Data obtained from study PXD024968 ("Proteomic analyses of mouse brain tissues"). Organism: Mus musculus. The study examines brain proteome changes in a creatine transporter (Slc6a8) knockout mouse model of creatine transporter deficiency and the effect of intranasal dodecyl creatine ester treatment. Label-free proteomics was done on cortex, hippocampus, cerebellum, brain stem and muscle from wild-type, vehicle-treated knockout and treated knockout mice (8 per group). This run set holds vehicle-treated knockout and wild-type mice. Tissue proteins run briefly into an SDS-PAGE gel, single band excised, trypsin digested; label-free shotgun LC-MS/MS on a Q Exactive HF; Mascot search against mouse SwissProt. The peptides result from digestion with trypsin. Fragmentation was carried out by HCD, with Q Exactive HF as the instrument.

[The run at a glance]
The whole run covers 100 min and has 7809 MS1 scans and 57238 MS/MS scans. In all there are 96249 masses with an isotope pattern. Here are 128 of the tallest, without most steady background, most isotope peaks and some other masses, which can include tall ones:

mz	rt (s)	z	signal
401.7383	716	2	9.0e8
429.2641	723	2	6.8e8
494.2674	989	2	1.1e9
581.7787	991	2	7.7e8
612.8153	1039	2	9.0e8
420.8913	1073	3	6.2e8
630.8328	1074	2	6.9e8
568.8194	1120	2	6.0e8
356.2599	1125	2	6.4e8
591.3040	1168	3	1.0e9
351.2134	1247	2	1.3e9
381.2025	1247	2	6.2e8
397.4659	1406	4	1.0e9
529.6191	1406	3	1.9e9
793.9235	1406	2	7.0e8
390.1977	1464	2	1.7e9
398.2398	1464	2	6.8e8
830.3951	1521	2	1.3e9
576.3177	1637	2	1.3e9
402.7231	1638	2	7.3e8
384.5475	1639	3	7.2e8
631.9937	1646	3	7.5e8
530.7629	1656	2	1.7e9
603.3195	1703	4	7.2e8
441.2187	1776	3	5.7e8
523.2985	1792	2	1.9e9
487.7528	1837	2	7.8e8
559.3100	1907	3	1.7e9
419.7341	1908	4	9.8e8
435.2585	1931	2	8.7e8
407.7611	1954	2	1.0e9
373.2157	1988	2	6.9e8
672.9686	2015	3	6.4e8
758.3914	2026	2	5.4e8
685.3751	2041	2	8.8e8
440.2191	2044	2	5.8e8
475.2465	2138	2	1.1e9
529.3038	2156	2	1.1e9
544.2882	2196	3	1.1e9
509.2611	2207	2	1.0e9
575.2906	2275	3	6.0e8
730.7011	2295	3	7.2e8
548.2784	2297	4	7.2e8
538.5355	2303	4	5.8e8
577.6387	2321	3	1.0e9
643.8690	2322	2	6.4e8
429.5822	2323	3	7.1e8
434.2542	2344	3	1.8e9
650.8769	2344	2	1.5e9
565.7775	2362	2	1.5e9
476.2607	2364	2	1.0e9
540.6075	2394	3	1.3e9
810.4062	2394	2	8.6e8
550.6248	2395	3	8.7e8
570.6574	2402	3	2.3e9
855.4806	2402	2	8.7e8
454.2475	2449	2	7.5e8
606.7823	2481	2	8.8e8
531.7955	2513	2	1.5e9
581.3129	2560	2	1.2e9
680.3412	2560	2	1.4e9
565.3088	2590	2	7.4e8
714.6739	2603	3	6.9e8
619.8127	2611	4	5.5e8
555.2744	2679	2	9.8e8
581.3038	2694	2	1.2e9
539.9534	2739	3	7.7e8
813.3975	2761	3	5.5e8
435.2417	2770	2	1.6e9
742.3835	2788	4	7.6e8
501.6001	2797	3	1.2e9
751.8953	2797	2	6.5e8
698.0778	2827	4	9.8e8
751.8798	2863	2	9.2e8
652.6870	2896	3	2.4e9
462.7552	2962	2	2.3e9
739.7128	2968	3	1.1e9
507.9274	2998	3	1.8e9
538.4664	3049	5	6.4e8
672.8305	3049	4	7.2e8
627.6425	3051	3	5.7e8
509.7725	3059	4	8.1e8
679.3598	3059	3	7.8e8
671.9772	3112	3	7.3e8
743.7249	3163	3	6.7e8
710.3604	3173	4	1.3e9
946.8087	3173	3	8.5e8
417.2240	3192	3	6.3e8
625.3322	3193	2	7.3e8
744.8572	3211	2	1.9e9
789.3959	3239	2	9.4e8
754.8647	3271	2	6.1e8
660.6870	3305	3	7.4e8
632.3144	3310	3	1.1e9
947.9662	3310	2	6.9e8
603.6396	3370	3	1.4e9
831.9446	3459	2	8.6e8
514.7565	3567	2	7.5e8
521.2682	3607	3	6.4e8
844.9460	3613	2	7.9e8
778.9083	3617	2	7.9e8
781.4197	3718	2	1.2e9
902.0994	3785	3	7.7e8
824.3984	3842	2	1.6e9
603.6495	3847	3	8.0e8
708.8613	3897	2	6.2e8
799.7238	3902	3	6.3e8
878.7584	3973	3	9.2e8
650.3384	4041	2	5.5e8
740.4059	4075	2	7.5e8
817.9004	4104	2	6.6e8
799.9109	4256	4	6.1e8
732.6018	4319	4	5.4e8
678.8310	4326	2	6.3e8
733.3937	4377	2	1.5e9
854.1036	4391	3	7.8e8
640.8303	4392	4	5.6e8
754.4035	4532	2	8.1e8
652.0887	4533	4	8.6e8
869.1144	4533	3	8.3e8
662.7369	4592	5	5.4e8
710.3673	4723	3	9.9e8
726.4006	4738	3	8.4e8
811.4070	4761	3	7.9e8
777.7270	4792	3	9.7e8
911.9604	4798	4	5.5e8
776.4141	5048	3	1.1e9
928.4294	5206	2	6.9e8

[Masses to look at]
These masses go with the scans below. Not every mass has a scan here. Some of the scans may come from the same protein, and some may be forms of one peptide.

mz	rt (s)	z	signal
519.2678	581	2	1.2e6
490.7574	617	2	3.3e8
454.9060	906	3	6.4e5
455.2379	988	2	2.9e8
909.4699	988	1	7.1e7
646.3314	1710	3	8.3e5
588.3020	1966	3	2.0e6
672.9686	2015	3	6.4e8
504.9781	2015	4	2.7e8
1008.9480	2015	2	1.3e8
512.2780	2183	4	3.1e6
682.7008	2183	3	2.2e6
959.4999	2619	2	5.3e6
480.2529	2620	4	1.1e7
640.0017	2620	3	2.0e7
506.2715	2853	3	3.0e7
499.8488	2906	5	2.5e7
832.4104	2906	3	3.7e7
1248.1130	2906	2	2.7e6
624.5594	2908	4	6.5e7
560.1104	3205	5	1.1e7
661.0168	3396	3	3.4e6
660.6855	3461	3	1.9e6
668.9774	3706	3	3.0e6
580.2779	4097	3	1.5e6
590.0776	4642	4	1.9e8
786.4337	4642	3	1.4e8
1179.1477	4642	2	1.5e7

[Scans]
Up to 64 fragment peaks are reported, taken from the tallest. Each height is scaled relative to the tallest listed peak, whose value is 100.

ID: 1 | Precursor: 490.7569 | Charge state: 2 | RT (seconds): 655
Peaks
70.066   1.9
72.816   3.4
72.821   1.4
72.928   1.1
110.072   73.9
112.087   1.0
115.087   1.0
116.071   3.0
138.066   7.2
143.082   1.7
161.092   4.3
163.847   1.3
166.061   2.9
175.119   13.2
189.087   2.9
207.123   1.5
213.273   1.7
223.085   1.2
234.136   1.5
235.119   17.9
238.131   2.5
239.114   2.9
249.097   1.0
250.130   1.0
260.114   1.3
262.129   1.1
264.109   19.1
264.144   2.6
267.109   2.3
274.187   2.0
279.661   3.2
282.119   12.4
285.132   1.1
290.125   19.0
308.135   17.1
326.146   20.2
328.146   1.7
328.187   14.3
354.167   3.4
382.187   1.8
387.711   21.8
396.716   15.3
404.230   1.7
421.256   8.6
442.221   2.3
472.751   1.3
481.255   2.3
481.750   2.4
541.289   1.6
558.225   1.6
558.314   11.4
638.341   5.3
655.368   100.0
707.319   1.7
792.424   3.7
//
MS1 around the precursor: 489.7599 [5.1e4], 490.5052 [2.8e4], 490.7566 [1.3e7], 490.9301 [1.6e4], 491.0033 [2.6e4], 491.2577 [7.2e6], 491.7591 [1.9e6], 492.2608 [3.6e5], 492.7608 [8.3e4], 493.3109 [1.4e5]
Fragment matches:
y5	655.368
immonium H	110.072
b3	326.146
internal HP	235.119
b3-H2O	308.135
y6 2+	396.716
y5 2+	328.187
y1	175.119
y4	558.314
y3	421.256
y5-NH3	638.341
a2	161.092
y6	792.424
b6 2+	354.167
y4 2+	279.661
b2	189.087
internal TH	239.114
precursor-H2O 2+	481.750
internal PHFV	481.255
y2	274.187
immonium P	70.066
internal PHF	382.187
y3-NH3	404.230
b6	707.319
y4-NH3	541.289
internal HP-CO	207.123
internal HF	285.132
immonium R-NH3	112.087
Candidates, best first:
* STHPHFVR (firm)

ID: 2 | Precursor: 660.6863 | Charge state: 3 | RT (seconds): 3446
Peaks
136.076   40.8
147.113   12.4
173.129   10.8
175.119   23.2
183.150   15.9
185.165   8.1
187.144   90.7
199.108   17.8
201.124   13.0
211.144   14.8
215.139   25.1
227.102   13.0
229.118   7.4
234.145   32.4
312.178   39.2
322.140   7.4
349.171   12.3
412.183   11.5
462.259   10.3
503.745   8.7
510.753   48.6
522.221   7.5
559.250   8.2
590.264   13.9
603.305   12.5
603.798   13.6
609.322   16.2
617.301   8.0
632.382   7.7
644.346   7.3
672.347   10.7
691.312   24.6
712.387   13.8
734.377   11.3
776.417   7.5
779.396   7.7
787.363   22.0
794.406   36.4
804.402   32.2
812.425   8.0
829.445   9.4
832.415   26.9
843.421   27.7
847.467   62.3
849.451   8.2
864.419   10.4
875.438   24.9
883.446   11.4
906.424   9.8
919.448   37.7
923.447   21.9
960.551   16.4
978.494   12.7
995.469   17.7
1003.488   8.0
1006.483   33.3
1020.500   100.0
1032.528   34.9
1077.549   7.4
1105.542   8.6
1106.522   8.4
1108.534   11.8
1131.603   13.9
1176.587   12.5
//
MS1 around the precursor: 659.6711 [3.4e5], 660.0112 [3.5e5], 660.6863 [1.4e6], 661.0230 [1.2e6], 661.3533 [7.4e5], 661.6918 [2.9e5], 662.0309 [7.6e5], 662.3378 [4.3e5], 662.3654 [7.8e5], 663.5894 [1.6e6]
Fragment matches:
y9	1020.500
b8	847.467
y9 2+	510.753
immonium Y	136.076
y7	794.406
y2	234.145
y8	923.447
b9	960.551
y5	609.322
y1	147.113
y3	349.171
internal PEGQ	412.183
y4	462.259
y8-NH3	906.424
internal PEGQF	559.250
Candidates, best first:
* YKVLNASAIPEGQFIDSK (firm)
Further peaks fit a co-eluting peptide: VEVRPMMYVALTYDHR (3+, m/z 660.66): y1 175.119, b2 229.118, y2 312.178, y4 590.264, y5 691.312, y6 804.402, b7 843.421, y7 875.438, b8 1006.483, b10 1176.587

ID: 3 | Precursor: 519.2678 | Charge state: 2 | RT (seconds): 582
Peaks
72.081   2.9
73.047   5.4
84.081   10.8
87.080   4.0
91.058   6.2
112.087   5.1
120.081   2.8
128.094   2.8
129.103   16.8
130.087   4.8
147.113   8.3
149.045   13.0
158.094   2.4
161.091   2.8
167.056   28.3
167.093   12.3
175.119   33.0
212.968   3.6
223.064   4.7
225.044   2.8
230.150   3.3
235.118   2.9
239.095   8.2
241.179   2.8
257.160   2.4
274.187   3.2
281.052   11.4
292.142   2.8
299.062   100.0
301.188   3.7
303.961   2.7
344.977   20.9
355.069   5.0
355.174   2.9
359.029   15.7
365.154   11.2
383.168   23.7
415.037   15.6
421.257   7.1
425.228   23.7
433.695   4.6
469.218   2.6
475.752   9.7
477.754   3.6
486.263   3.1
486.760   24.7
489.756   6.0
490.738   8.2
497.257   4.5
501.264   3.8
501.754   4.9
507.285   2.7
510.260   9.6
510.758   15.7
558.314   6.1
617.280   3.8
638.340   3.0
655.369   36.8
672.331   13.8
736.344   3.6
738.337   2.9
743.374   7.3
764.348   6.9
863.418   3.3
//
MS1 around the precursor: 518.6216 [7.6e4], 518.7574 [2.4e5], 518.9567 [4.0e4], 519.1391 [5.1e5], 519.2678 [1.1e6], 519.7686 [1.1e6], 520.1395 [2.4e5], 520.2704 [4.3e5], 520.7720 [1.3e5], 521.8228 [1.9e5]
Compared with scan 1, this peptide measures about 57.02 Da heavier. The peaks in common include scan 1's y1, y2, y3, y4 and y5. Moved by the same mass, divided by the ion's charge: scan 1's b3 to 383.168, b6 to 764.348, y6 2+ to 425.228.
Fragment matches:
y5	655.369
y1	175.119
y6 2+	425.228
b3	383.168
precursor-NH3 2+	510.758
b3-H2O	365.154
y7 2+	475.752
precursor-H2O 2+	510.260
y3	421.257
b6	764.348
y4	558.314
immonium R-NH3	112.087
b5	617.280
b7	863.418
y2	274.187
y5-NH3	638.340
a3	355.174
immonium V	72.081
a2	161.091
immonium F	120.081
y2-NH3	257.160
y1-NH3	158.094
Candidates, best first:
* STH(+57.02)PHFVR (good)

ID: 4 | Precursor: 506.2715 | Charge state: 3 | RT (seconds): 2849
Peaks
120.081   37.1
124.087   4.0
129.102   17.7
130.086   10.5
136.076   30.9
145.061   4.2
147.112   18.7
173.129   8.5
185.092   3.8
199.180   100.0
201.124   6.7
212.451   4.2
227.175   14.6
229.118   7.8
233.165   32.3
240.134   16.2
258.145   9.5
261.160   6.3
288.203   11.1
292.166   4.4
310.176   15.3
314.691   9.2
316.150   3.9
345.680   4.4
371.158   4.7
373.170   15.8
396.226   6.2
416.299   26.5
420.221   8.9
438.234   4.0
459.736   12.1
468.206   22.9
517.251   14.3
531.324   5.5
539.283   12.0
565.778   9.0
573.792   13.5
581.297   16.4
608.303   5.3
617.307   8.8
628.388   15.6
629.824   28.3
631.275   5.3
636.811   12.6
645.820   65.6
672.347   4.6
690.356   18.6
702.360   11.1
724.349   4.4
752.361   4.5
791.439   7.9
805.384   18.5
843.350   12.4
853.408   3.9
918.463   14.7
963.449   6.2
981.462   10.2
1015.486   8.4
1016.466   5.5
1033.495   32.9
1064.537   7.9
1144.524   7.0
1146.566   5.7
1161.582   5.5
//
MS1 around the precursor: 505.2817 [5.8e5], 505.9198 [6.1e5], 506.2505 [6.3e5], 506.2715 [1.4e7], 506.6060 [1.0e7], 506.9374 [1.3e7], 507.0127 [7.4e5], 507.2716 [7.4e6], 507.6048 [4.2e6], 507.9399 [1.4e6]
Fragment matches: none
Candidates, best first: none found

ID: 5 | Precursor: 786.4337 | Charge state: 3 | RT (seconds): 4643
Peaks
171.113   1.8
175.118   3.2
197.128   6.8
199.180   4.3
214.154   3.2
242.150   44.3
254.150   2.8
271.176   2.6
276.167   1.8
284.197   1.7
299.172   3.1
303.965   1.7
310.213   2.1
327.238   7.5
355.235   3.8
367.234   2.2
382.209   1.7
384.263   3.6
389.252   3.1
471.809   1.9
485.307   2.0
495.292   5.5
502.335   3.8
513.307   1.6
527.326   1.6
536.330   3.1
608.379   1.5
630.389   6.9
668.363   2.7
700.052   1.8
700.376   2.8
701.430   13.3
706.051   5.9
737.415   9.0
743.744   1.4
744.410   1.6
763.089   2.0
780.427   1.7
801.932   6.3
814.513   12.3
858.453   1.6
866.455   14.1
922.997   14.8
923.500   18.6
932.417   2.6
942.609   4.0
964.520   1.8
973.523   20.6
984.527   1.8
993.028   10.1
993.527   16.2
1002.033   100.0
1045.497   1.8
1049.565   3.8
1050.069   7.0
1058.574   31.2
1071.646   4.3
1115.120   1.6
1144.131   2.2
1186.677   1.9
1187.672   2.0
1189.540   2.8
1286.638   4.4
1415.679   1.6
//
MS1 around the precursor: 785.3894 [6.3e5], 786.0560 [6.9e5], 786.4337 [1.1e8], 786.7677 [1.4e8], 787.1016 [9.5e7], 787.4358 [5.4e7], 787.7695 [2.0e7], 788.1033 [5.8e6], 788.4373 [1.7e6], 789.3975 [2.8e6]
Fragment matches:
y17 2+	1002.033
b3	242.150
y18 2+	1058.574
y16 2+	973.523
y15 2+ isotope	923.500
y17-NH3 2+	993.527
y15 2+	922.997
y14 2+	866.455
y6	701.430
y7	814.513
y17-H2O 2+	993.028
y12 2+	737.415
a4	327.238
y18-NH3 2+	1050.069
y5	630.389
y13 2+	801.932
y18 3+	706.051
b6-H2O	495.292
b12	1286.638
y9	1071.646
y8	942.609
y4	502.335
y18-H2O 2+	1049.565
b4	355.235
y1	175.118
a3	214.154
y3	389.252
y9 2+	536.330
y4-NH3	485.307
y10 isotope	1187.672
y10	1186.677
y8 2+	471.809
internal GL	171.113
y16-H2O 2+	964.520
y2	276.167
internal GLL	284.197
precursor-H2O 3+	780.427
b13	1415.679
y19 2+	1115.120
y9-H2O 2+	527.326
b6	513.307
b7-H2O	608.379
y19 3+	743.744
Candidates, best first:
* AGLLGTLEEMRDEKLAQLITR (firm)

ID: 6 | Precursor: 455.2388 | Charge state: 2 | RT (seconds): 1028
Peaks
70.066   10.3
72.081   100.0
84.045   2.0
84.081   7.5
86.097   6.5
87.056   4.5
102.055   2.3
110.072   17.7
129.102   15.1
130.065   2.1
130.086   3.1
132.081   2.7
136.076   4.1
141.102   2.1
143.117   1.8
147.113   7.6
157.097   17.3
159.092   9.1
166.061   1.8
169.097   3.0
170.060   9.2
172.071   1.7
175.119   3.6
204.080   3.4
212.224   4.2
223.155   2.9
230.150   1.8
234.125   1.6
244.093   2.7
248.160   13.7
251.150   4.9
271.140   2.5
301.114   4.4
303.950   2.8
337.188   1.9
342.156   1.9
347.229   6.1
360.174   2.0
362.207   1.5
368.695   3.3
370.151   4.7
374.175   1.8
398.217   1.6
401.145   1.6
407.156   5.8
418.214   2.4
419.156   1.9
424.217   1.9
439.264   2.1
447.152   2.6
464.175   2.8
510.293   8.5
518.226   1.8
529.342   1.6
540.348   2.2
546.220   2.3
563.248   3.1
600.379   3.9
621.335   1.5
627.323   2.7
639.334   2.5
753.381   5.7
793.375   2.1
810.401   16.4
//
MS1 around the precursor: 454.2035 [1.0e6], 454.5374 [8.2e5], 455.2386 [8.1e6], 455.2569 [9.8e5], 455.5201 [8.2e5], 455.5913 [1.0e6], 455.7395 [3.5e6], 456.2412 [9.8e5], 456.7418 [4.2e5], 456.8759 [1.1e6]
Fragment matches:
immonium V	72.081
b2	157.097
y7	810.401
a2	129.102
y2	248.160
y4	510.293
y1	147.113
immonium K-NH3	84.081
y3	347.229
internal NEY	407.156
y6	753.381
immonium N	87.056
internal GNE	301.114
immonium Y	136.076
y1-NH3	130.086
b5	563.248
internal GNEY	464.175
internal NE	244.093
b3	271.140
y5	639.334
immonium E	102.055
b5-NH3	546.220
y7-NH3	793.375
immonium E-H2O	84.045
y2-H2O	230.150
internal GN	172.071
Candidates, best first:
* VGNEYVTK (firm)

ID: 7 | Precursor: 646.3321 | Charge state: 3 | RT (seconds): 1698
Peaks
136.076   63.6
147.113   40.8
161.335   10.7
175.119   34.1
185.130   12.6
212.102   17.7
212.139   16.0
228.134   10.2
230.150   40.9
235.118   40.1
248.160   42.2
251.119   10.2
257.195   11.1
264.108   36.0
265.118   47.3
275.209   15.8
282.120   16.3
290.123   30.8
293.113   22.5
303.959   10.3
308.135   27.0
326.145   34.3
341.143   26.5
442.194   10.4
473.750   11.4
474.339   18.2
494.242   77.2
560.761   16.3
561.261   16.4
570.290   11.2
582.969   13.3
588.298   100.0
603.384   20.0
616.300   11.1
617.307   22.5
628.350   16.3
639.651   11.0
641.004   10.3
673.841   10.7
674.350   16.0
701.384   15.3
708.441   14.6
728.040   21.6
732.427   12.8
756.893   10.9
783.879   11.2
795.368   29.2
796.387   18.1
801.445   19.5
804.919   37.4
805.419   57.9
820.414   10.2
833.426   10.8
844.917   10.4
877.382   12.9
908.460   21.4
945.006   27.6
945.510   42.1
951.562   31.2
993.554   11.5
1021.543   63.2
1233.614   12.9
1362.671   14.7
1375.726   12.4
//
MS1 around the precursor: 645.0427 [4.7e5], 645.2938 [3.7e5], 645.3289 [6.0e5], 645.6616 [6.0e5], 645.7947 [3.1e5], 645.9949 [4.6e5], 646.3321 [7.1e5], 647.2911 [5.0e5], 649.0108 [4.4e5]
Fragment matches:
y5	588.298
y2	248.160
y2-H2O	230.150
y1	147.113
b3	326.145
b3-H2O	308.135
internal PNE	341.143
b4 2+	212.102
y6	701.384
y5-H2O	570.290
internal PNET	442.194
b14 2+	844.917
Candidates, best first:
* STHPHFVRC(+57.02)IIPNETK as its M+1 isotope (tentative)
* STHPHFVRC(+57.02)LIPNETK as its M+1 isotope (tentative)
The I/L forms fit the peaks equally well.

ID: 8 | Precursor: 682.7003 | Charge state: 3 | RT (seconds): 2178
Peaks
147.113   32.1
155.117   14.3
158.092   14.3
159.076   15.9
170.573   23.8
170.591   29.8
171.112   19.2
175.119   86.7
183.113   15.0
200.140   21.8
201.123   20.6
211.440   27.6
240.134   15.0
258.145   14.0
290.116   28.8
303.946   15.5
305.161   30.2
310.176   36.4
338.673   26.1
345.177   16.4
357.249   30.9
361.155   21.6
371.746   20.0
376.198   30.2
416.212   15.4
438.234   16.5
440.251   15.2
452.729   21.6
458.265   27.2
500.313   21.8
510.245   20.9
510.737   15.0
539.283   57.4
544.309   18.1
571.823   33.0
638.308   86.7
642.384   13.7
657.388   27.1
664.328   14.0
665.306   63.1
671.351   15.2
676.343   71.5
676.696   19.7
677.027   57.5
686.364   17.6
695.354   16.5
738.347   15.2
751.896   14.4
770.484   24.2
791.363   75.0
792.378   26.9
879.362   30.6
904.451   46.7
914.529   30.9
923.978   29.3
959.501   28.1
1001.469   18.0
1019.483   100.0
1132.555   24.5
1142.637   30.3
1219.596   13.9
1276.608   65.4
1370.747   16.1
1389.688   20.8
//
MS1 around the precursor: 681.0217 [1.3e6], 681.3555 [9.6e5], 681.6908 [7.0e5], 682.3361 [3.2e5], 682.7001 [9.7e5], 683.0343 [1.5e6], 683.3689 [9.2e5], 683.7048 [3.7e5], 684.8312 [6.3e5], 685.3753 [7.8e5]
Fragment matches:
y8	1019.483
y6	791.363
y5	676.343
y11	1276.608
precursor-NH3 3+	677.027
y4	539.283
y7	904.451
y2	310.176
b11 2+	571.823
y1	147.113
b9	914.529
b11	1142.637
y16 2+	923.978
y17 2+	959.501
b6	657.388
y5 2+	338.673
y9	1132.555
b7	770.484
b2	200.140
y7 2+	452.729
y8 2+	510.245
y12	1389.688
internal SI	201.123
precursor-H2O 3+	676.696
internal LG	171.112
b5	544.309
y8-H2O	1001.469
y3	438.234
y12 2+	695.354
internal SEK	345.177
b13	1370.747
internal AS	159.076
b4	416.212
b2-NH3	183.113
internal EK-H2O	240.134
y13 2+	751.896
internal EK	258.145
y10	1219.596
Candidates, best first:
* KASEKLLGSIDIDHTQYK (firm)

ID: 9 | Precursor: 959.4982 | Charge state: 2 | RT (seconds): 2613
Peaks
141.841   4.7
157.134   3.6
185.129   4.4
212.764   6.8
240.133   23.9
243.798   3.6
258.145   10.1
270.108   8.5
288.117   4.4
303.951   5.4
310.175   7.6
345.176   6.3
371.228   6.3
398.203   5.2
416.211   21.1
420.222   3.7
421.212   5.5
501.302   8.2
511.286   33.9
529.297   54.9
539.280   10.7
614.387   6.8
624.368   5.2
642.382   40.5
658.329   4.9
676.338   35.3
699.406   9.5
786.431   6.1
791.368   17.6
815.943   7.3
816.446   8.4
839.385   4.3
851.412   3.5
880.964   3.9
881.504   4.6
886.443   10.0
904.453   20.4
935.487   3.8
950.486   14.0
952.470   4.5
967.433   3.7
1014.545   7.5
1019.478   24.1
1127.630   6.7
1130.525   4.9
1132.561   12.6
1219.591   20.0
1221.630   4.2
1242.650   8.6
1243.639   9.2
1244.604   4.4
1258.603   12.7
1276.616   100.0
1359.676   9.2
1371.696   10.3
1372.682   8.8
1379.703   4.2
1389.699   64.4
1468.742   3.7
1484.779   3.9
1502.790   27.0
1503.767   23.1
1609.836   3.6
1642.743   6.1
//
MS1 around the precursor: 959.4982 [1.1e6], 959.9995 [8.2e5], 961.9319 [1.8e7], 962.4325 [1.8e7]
Compared with scan 8, the neutral mass is about 128.10 Da lighter. Recurring here: that scan's y5, y6, y7, y8, y9, y10, y11 and y12. Moved by the same mass: that scan's b4 to 288.117 (b3 here), b5 to 416.211 (b4 here), b6 to 529.297 (b5 here), b7 to 642.382 (b6 here), b9 to 786.431 (b8 here).
Fragment matches:
y11	1276.616
y12	1389.699
b5	529.297
b6	642.382
y5	676.338
b5-H2O	511.286
y13	1502.790
y8	1019.478
internal EK-H2O	240.133
b4	416.211
y7	904.453
y10	1219.591
y6	791.368
precursor-H2O 2+	950.486
y11-H2O	1258.603
y9	1132.561
y4	539.280
y12-H2O	1371.696
internal EK	258.145
b16 2+	886.443
b7	699.406
y12-NH3	1372.682
b12	1242.650
b3-H2O	270.108
y14 2+ isotope	816.446
a5	501.302
y2	310.175
b10	1014.545
y14 2+	815.943
a6	614.387
b11	1127.630
internal SEK	345.176
internal EKL	371.228
b8	786.431
y3-NH3	421.212
b4-H2O	398.203
b6-H2O	624.368
y5-H2O	658.329
b9-H2O	881.504
b3	288.117
b13	1379.703
y13-H2O	1484.779
y3-H2O	420.222
Candidates, best first:
* ASEKLLGSIDIDHTQYK (firm)

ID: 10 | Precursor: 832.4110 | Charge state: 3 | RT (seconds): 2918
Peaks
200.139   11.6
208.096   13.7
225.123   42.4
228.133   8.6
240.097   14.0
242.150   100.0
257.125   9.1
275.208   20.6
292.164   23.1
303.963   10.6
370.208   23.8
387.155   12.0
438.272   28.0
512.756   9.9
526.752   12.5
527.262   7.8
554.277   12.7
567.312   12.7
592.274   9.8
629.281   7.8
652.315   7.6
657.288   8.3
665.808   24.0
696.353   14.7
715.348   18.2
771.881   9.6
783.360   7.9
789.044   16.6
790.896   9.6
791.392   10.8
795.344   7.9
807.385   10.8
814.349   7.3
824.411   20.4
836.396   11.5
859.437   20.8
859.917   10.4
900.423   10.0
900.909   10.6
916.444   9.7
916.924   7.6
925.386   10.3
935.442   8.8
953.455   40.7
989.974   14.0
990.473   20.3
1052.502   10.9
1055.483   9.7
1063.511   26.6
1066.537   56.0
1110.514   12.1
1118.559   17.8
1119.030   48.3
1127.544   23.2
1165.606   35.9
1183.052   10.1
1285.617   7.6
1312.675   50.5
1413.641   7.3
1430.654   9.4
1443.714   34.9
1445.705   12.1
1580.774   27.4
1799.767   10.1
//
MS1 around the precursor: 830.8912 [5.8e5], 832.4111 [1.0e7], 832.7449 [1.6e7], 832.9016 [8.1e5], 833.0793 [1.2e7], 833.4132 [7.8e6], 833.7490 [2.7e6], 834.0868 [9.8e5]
Fragment matches:
b2	242.150
y8	1066.537
y10	1312.675
y17-NH3 2+	1119.030
b2-NH3	225.123
y7	953.455
y9	1165.606
y11	1443.714
y3	438.272
y12	1580.774
y16 2+	1063.511
b10 2+	665.808
b3	370.208
y17 2+	1127.544
internal YK	292.164
y2	275.208
y6	824.411
y15 2+ isotope	990.473
b11 2+	715.348
y5	696.353
y15 2+	989.974
y4	567.312
b8 2+	526.752
b8	1052.502
y12 2+ isotope	791.392
y6-NH3	807.385
y18-NH3 2+	1183.052
b9 2+	592.274
y14 2+	916.444
b12 2+	771.881
y12 2+	790.896
internal QQ	257.125
y7-H2O	935.442
b10-NH3 2+	657.288
Candidates, best first:
* LQQFFNHHMFVLEQEEYKK (firm)

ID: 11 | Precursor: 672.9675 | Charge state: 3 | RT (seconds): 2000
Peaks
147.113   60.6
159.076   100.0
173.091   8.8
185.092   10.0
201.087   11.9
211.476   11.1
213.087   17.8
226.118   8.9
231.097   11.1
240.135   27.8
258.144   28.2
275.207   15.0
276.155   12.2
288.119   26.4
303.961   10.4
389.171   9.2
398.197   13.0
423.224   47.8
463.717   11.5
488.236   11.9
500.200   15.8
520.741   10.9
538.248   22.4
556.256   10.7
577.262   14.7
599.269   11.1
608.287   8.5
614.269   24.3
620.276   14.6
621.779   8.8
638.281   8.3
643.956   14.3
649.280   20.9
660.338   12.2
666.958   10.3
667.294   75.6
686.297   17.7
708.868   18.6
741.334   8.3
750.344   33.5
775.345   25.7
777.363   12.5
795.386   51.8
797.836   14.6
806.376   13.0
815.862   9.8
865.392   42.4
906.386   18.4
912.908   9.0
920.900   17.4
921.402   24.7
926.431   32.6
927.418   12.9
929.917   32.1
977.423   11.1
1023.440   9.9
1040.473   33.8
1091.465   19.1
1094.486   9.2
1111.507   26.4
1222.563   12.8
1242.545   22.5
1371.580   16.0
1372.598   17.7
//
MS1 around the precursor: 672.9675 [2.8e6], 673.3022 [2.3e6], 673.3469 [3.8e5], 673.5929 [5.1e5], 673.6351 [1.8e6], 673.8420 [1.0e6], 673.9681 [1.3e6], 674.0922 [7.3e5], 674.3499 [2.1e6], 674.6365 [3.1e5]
Fragment matches:
b2	159.076
y5	667.294
y1	147.113
y6	795.386
y3	423.224
y14 2+	865.392
y8	1040.473
y12 2+	750.344
y7	926.431
y15 2+	929.917
y2-H2O	258.144
y9	1111.507
b3	288.119
b7	775.345
y15-NH3 2+	921.402
y10	1242.545
y4	538.248
y5-H2O	649.280
b10	1091.465
b8	906.386
internal ET-H2O	213.087
y11 2+	686.297
y15-H2O 2+	920.900
y11	1371.580
b5-H2O	500.200
y14 3+	577.262
y15 3+	620.276
b14 2+	797.836
y16 3+	643.956
y6 2+	398.197
y2	276.155
internal ETEK	488.236
internal AE	201.087
y7 2+	463.717
b9	977.423
internal ET	231.097
y8 2+	520.741
y9 2+	556.256
precursor-H2O 3+	666.958
y8-NH3	1023.440
b4	389.171
y9-NH3	1094.486
internal AE-CO	173.091
y10 2+	621.779
y12-H2O 2+	741.334
Candidates, best first:
* SAETEKEMANMKEDFEK (firm)

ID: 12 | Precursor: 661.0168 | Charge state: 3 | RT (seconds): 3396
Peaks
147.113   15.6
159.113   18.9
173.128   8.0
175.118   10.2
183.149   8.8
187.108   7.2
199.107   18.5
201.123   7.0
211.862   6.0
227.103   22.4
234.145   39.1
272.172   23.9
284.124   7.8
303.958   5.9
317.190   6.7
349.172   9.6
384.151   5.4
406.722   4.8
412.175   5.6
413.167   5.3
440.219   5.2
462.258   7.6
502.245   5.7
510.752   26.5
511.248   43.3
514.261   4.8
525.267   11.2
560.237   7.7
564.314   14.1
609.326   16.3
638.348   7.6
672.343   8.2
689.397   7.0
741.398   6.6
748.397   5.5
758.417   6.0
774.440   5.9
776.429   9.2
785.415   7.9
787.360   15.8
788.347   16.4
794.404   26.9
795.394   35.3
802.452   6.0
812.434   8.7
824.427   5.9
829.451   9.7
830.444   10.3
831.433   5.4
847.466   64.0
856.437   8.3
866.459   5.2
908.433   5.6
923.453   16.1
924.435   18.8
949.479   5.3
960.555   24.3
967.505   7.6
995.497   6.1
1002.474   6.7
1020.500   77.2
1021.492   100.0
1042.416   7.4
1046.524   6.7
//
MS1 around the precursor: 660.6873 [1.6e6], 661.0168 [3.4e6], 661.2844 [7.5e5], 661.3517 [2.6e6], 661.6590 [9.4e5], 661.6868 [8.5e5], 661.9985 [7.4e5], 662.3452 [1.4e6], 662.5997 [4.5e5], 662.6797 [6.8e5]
Fragment matches:
y9	1020.500
b8	847.466
y2	234.145
y7	794.404
y9 2+	510.752
b9	960.555
internal PE	227.103
internal PE-CO	199.107
y5	609.326
y8	923.453
y1	147.113
b8-NH3	830.444
b8-H2O	829.451
y3	349.172
b7	776.429
internal PEG	284.124
y4	462.258
b6	689.397
b7-H2O	758.417
y9-NH3 2+	502.245
Candidates, best first:
* YKVLNASAIPEGQFIDSK as its M+1 isotope (fair)
* YKVLNASAIPEGQ(+0.98)FIDSK (speculative)
A deamidated peptide is hard to tell from a heavier isotope of the unmodified one.

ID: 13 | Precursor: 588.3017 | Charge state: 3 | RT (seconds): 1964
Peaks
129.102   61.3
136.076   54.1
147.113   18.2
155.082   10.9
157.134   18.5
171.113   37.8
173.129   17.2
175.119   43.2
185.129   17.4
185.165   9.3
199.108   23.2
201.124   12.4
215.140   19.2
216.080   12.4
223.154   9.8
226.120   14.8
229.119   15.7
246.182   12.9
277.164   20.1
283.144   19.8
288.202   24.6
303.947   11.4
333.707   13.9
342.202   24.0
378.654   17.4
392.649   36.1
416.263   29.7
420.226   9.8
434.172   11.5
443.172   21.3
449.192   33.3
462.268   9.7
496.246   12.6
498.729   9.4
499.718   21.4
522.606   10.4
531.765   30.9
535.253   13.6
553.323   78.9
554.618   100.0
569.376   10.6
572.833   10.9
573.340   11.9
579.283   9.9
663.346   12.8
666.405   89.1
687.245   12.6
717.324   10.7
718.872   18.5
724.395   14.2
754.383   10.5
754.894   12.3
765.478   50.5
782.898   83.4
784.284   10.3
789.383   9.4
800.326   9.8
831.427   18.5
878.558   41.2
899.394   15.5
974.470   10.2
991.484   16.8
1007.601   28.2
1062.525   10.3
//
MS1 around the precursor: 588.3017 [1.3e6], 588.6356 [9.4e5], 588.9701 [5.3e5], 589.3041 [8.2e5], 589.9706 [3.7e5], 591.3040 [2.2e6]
Fragment matches:
y14 3+	554.618
y5	666.405
y13 2+	782.898
y4	553.323
y6	765.478
y1	175.119
y7	878.558
a2	171.113
y3	416.263
y8	1007.601
y2	288.202
internal ELV	342.202
b2	199.108
b9 2+	499.718
b8 2+	443.172
y4 2+	277.164
y11 2+	718.872
y14 2+	831.427
b7 2+	378.654
internal PGA	226.120
y5 2+	333.707
y9 2+ isotope	573.340
b8-H2O 2+	434.172
y9 2+	572.833
internal PG	155.082
y12 2+	754.383
Candidates, best first:
* TPGAM(+31.99)EHELVLHQLR (good)

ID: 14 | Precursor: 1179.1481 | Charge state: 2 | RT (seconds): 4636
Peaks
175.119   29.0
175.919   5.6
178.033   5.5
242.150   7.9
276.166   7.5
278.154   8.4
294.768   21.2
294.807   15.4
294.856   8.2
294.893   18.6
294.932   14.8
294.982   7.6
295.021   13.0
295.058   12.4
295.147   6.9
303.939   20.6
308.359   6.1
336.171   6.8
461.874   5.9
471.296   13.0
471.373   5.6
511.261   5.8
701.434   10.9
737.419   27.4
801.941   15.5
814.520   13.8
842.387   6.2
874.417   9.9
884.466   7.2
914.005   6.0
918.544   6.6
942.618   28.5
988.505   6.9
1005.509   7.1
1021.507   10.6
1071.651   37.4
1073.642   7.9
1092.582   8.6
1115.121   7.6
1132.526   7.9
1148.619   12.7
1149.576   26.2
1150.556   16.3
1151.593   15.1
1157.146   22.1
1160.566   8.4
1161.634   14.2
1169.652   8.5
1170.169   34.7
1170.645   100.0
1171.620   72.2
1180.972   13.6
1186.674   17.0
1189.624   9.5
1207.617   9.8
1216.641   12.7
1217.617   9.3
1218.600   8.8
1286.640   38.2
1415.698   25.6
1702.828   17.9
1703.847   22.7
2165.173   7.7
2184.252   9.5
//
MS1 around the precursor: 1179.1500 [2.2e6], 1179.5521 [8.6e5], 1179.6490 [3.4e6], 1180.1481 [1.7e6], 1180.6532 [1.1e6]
The same neutral mass as scan 5, in a different charge state and at about the same time. Recurring here: scan 5's y6, y7, y8, y9, y10, y12 2+, y13 2+ and y19 2+.
Fragment matches:
precursor-NH3 2+	1170.645
b11	1171.620
b12	1286.640
y9	1071.651
y1	175.119
y8	942.618
y12 2+	737.419
b13	1415.698
y10	1186.674
y13 2+	801.941
y7	814.520
y6	701.434
y10-NH3	1169.652
b3	242.150
b20-H2O	2165.173
y19 2+	1115.121
y2	276.166
b9	884.466
y15-H2O 2+	914.005
Candidates, best first:
* AGLLGTLEEMRDEKLAQLITR (firm)

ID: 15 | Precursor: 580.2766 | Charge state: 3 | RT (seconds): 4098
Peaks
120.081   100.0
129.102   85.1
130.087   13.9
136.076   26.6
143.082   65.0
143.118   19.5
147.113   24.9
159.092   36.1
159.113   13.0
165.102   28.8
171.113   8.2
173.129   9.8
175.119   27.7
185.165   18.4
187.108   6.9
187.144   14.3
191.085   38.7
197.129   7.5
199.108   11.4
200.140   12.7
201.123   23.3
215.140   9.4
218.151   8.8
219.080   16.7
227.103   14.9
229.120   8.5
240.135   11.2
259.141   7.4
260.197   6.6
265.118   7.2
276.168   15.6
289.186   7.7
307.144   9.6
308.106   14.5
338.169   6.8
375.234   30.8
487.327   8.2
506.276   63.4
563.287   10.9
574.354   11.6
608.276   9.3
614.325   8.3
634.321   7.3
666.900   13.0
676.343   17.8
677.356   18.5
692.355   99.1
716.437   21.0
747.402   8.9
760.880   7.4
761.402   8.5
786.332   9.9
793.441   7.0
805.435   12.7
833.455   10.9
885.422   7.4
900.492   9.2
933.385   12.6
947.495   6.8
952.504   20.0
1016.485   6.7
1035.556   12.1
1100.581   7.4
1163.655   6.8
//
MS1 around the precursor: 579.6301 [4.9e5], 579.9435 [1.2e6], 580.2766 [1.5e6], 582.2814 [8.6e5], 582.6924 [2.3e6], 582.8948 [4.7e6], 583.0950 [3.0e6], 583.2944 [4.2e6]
Fragment matches:
immonium F	120.081
y5	692.355
y4	506.276
a2	191.085
immonium W	159.092
y3	375.234
y1	175.119
immonium Y	136.076
internal VT	201.123
y7	952.504
b2	219.080
y2	276.168
y6	805.435
b7	933.385
internal VT-CO	173.129
b9-NH3 2+	608.276
y9 2+	614.325
y2-NH3	259.141
y5-NH3 2+	338.169
Candidates, best first:
* SMYEKM(+15.99)FLWMVTR as its M+1 isotope (firm)

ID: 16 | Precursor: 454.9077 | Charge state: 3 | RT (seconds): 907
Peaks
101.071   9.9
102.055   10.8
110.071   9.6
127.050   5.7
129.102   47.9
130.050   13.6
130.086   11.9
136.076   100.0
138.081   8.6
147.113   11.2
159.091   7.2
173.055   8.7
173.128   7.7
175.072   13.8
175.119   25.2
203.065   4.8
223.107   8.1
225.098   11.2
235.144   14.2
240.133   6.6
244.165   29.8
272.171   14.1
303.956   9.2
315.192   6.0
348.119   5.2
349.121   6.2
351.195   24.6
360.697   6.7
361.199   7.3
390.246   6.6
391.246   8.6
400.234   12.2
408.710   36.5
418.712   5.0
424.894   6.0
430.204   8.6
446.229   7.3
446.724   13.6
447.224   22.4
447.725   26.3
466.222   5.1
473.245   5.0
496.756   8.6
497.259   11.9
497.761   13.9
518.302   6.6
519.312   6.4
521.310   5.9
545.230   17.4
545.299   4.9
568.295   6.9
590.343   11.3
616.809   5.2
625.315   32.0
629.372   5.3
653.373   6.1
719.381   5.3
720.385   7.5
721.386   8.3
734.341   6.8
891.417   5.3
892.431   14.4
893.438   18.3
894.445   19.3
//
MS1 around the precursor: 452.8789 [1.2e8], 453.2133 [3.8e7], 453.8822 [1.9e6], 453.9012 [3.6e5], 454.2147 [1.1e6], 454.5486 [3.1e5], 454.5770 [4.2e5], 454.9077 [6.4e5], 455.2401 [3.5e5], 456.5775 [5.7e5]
Fragment matches:
y10 2+	625.315
y1	175.119
y2	272.171
y3	400.234
immonium Q	101.071
y9 2+	568.295
b6	734.341
y5 2+	315.192
y5	629.372
y10-NH3 2+	616.809
b8-H2O 2+	473.245
Candidates, best first:
* INQQLDTKQPR with a sodium ion in place of a proton (+21.982 Da) (unlocalised) (tentative)

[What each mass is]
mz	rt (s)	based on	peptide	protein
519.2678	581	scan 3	STH(+57.02)PHFVR	Myh4 (or a close relative)
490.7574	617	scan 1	STHPHFVR	Myh4 (or a close relative)
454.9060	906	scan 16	INQQLDTKQPR with a sodium ion in place of a proton (+21.982 Da); the site is not settled (only a guess)	Myh4 (or a close relative), if the peptide is right
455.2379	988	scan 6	VGNEYVTK	Myh4 (or a close relative)
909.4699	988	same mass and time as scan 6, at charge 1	VGNEYVTK	Myh4 (or a close relative)
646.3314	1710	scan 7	STHPHFVRC(+57.02)IIPNETK as its M+1 isotope (I or L uncertain)	Myh4 (or a close relative)
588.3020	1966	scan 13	TPGAM(+31.99)EHELVLHQLR	Myh4 (or a close relative)
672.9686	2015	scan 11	SAETEKEMANMKEDFEK	Myh4
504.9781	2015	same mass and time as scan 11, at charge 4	SAETEKEMANMKEDFEK	Myh4
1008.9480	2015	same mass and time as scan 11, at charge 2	SAETEKEMANMKEDFEK	Myh4
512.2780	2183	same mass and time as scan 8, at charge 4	KASEKLLGSIDIDHTQYK	Myh4 (or a close relative)
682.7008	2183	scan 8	KASEKLLGSIDIDHTQYK	Myh4 (or a close relative)
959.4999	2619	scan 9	ASEKLLGSIDIDHTQYK	Myh4 (or a close relative)
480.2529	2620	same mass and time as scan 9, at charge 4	ASEKLLGSIDIDHTQYK	Myh4 (or a close relative)
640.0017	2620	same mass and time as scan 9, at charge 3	ASEKLLGSIDIDHTQYK	Myh4 (or a close relative)
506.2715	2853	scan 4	unknown	-
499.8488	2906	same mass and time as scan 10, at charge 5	LQQFFNHHMFVLEQEEYKK	Myh4 (or a close relative)
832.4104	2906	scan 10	LQQFFNHHMFVLEQEEYKK	Myh4 (or a close relative)
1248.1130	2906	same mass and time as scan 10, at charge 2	LQQFFNHHMFVLEQEEYKK	Myh4 (or a close relative)
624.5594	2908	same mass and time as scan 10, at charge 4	LQQFFNHHMFVLEQEEYKK	Myh4 (or a close relative)
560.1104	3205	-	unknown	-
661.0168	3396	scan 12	YKVLNASAIPEGQFIDSK as its M+1 isotope (uncertain)	Myh4 (or a close relative)
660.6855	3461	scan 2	YKVLNASAIPEGQFIDSK	Myh4 (or a close relative)
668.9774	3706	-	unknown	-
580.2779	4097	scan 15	SMYEKM(+15.99)FLWMVTR as its M+1 isotope	Myh4
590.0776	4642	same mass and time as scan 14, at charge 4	AGLLGTLEEMRDEKLAQLITR	Myh4
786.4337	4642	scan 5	AGLLGTLEEMRDEKLAQLITR	Myh4
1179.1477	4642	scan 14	AGLLGTLEEMRDEKLAQLITR	Myh4

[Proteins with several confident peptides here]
- Scans 1, 2, 3, 5, 6, 7, 8, 9, 10, 11, 12, 13, 14 and 15: 11 peptides of Myosin-4 (Myh4, Q5SX39). These scans cover residues 409-416, 433-445, 488-506, 668-698, 726-761, 771-791 and 846-862 of its 1939 residues. 8 of the peptides could also come from a close relative. Scan 16 may belong here too.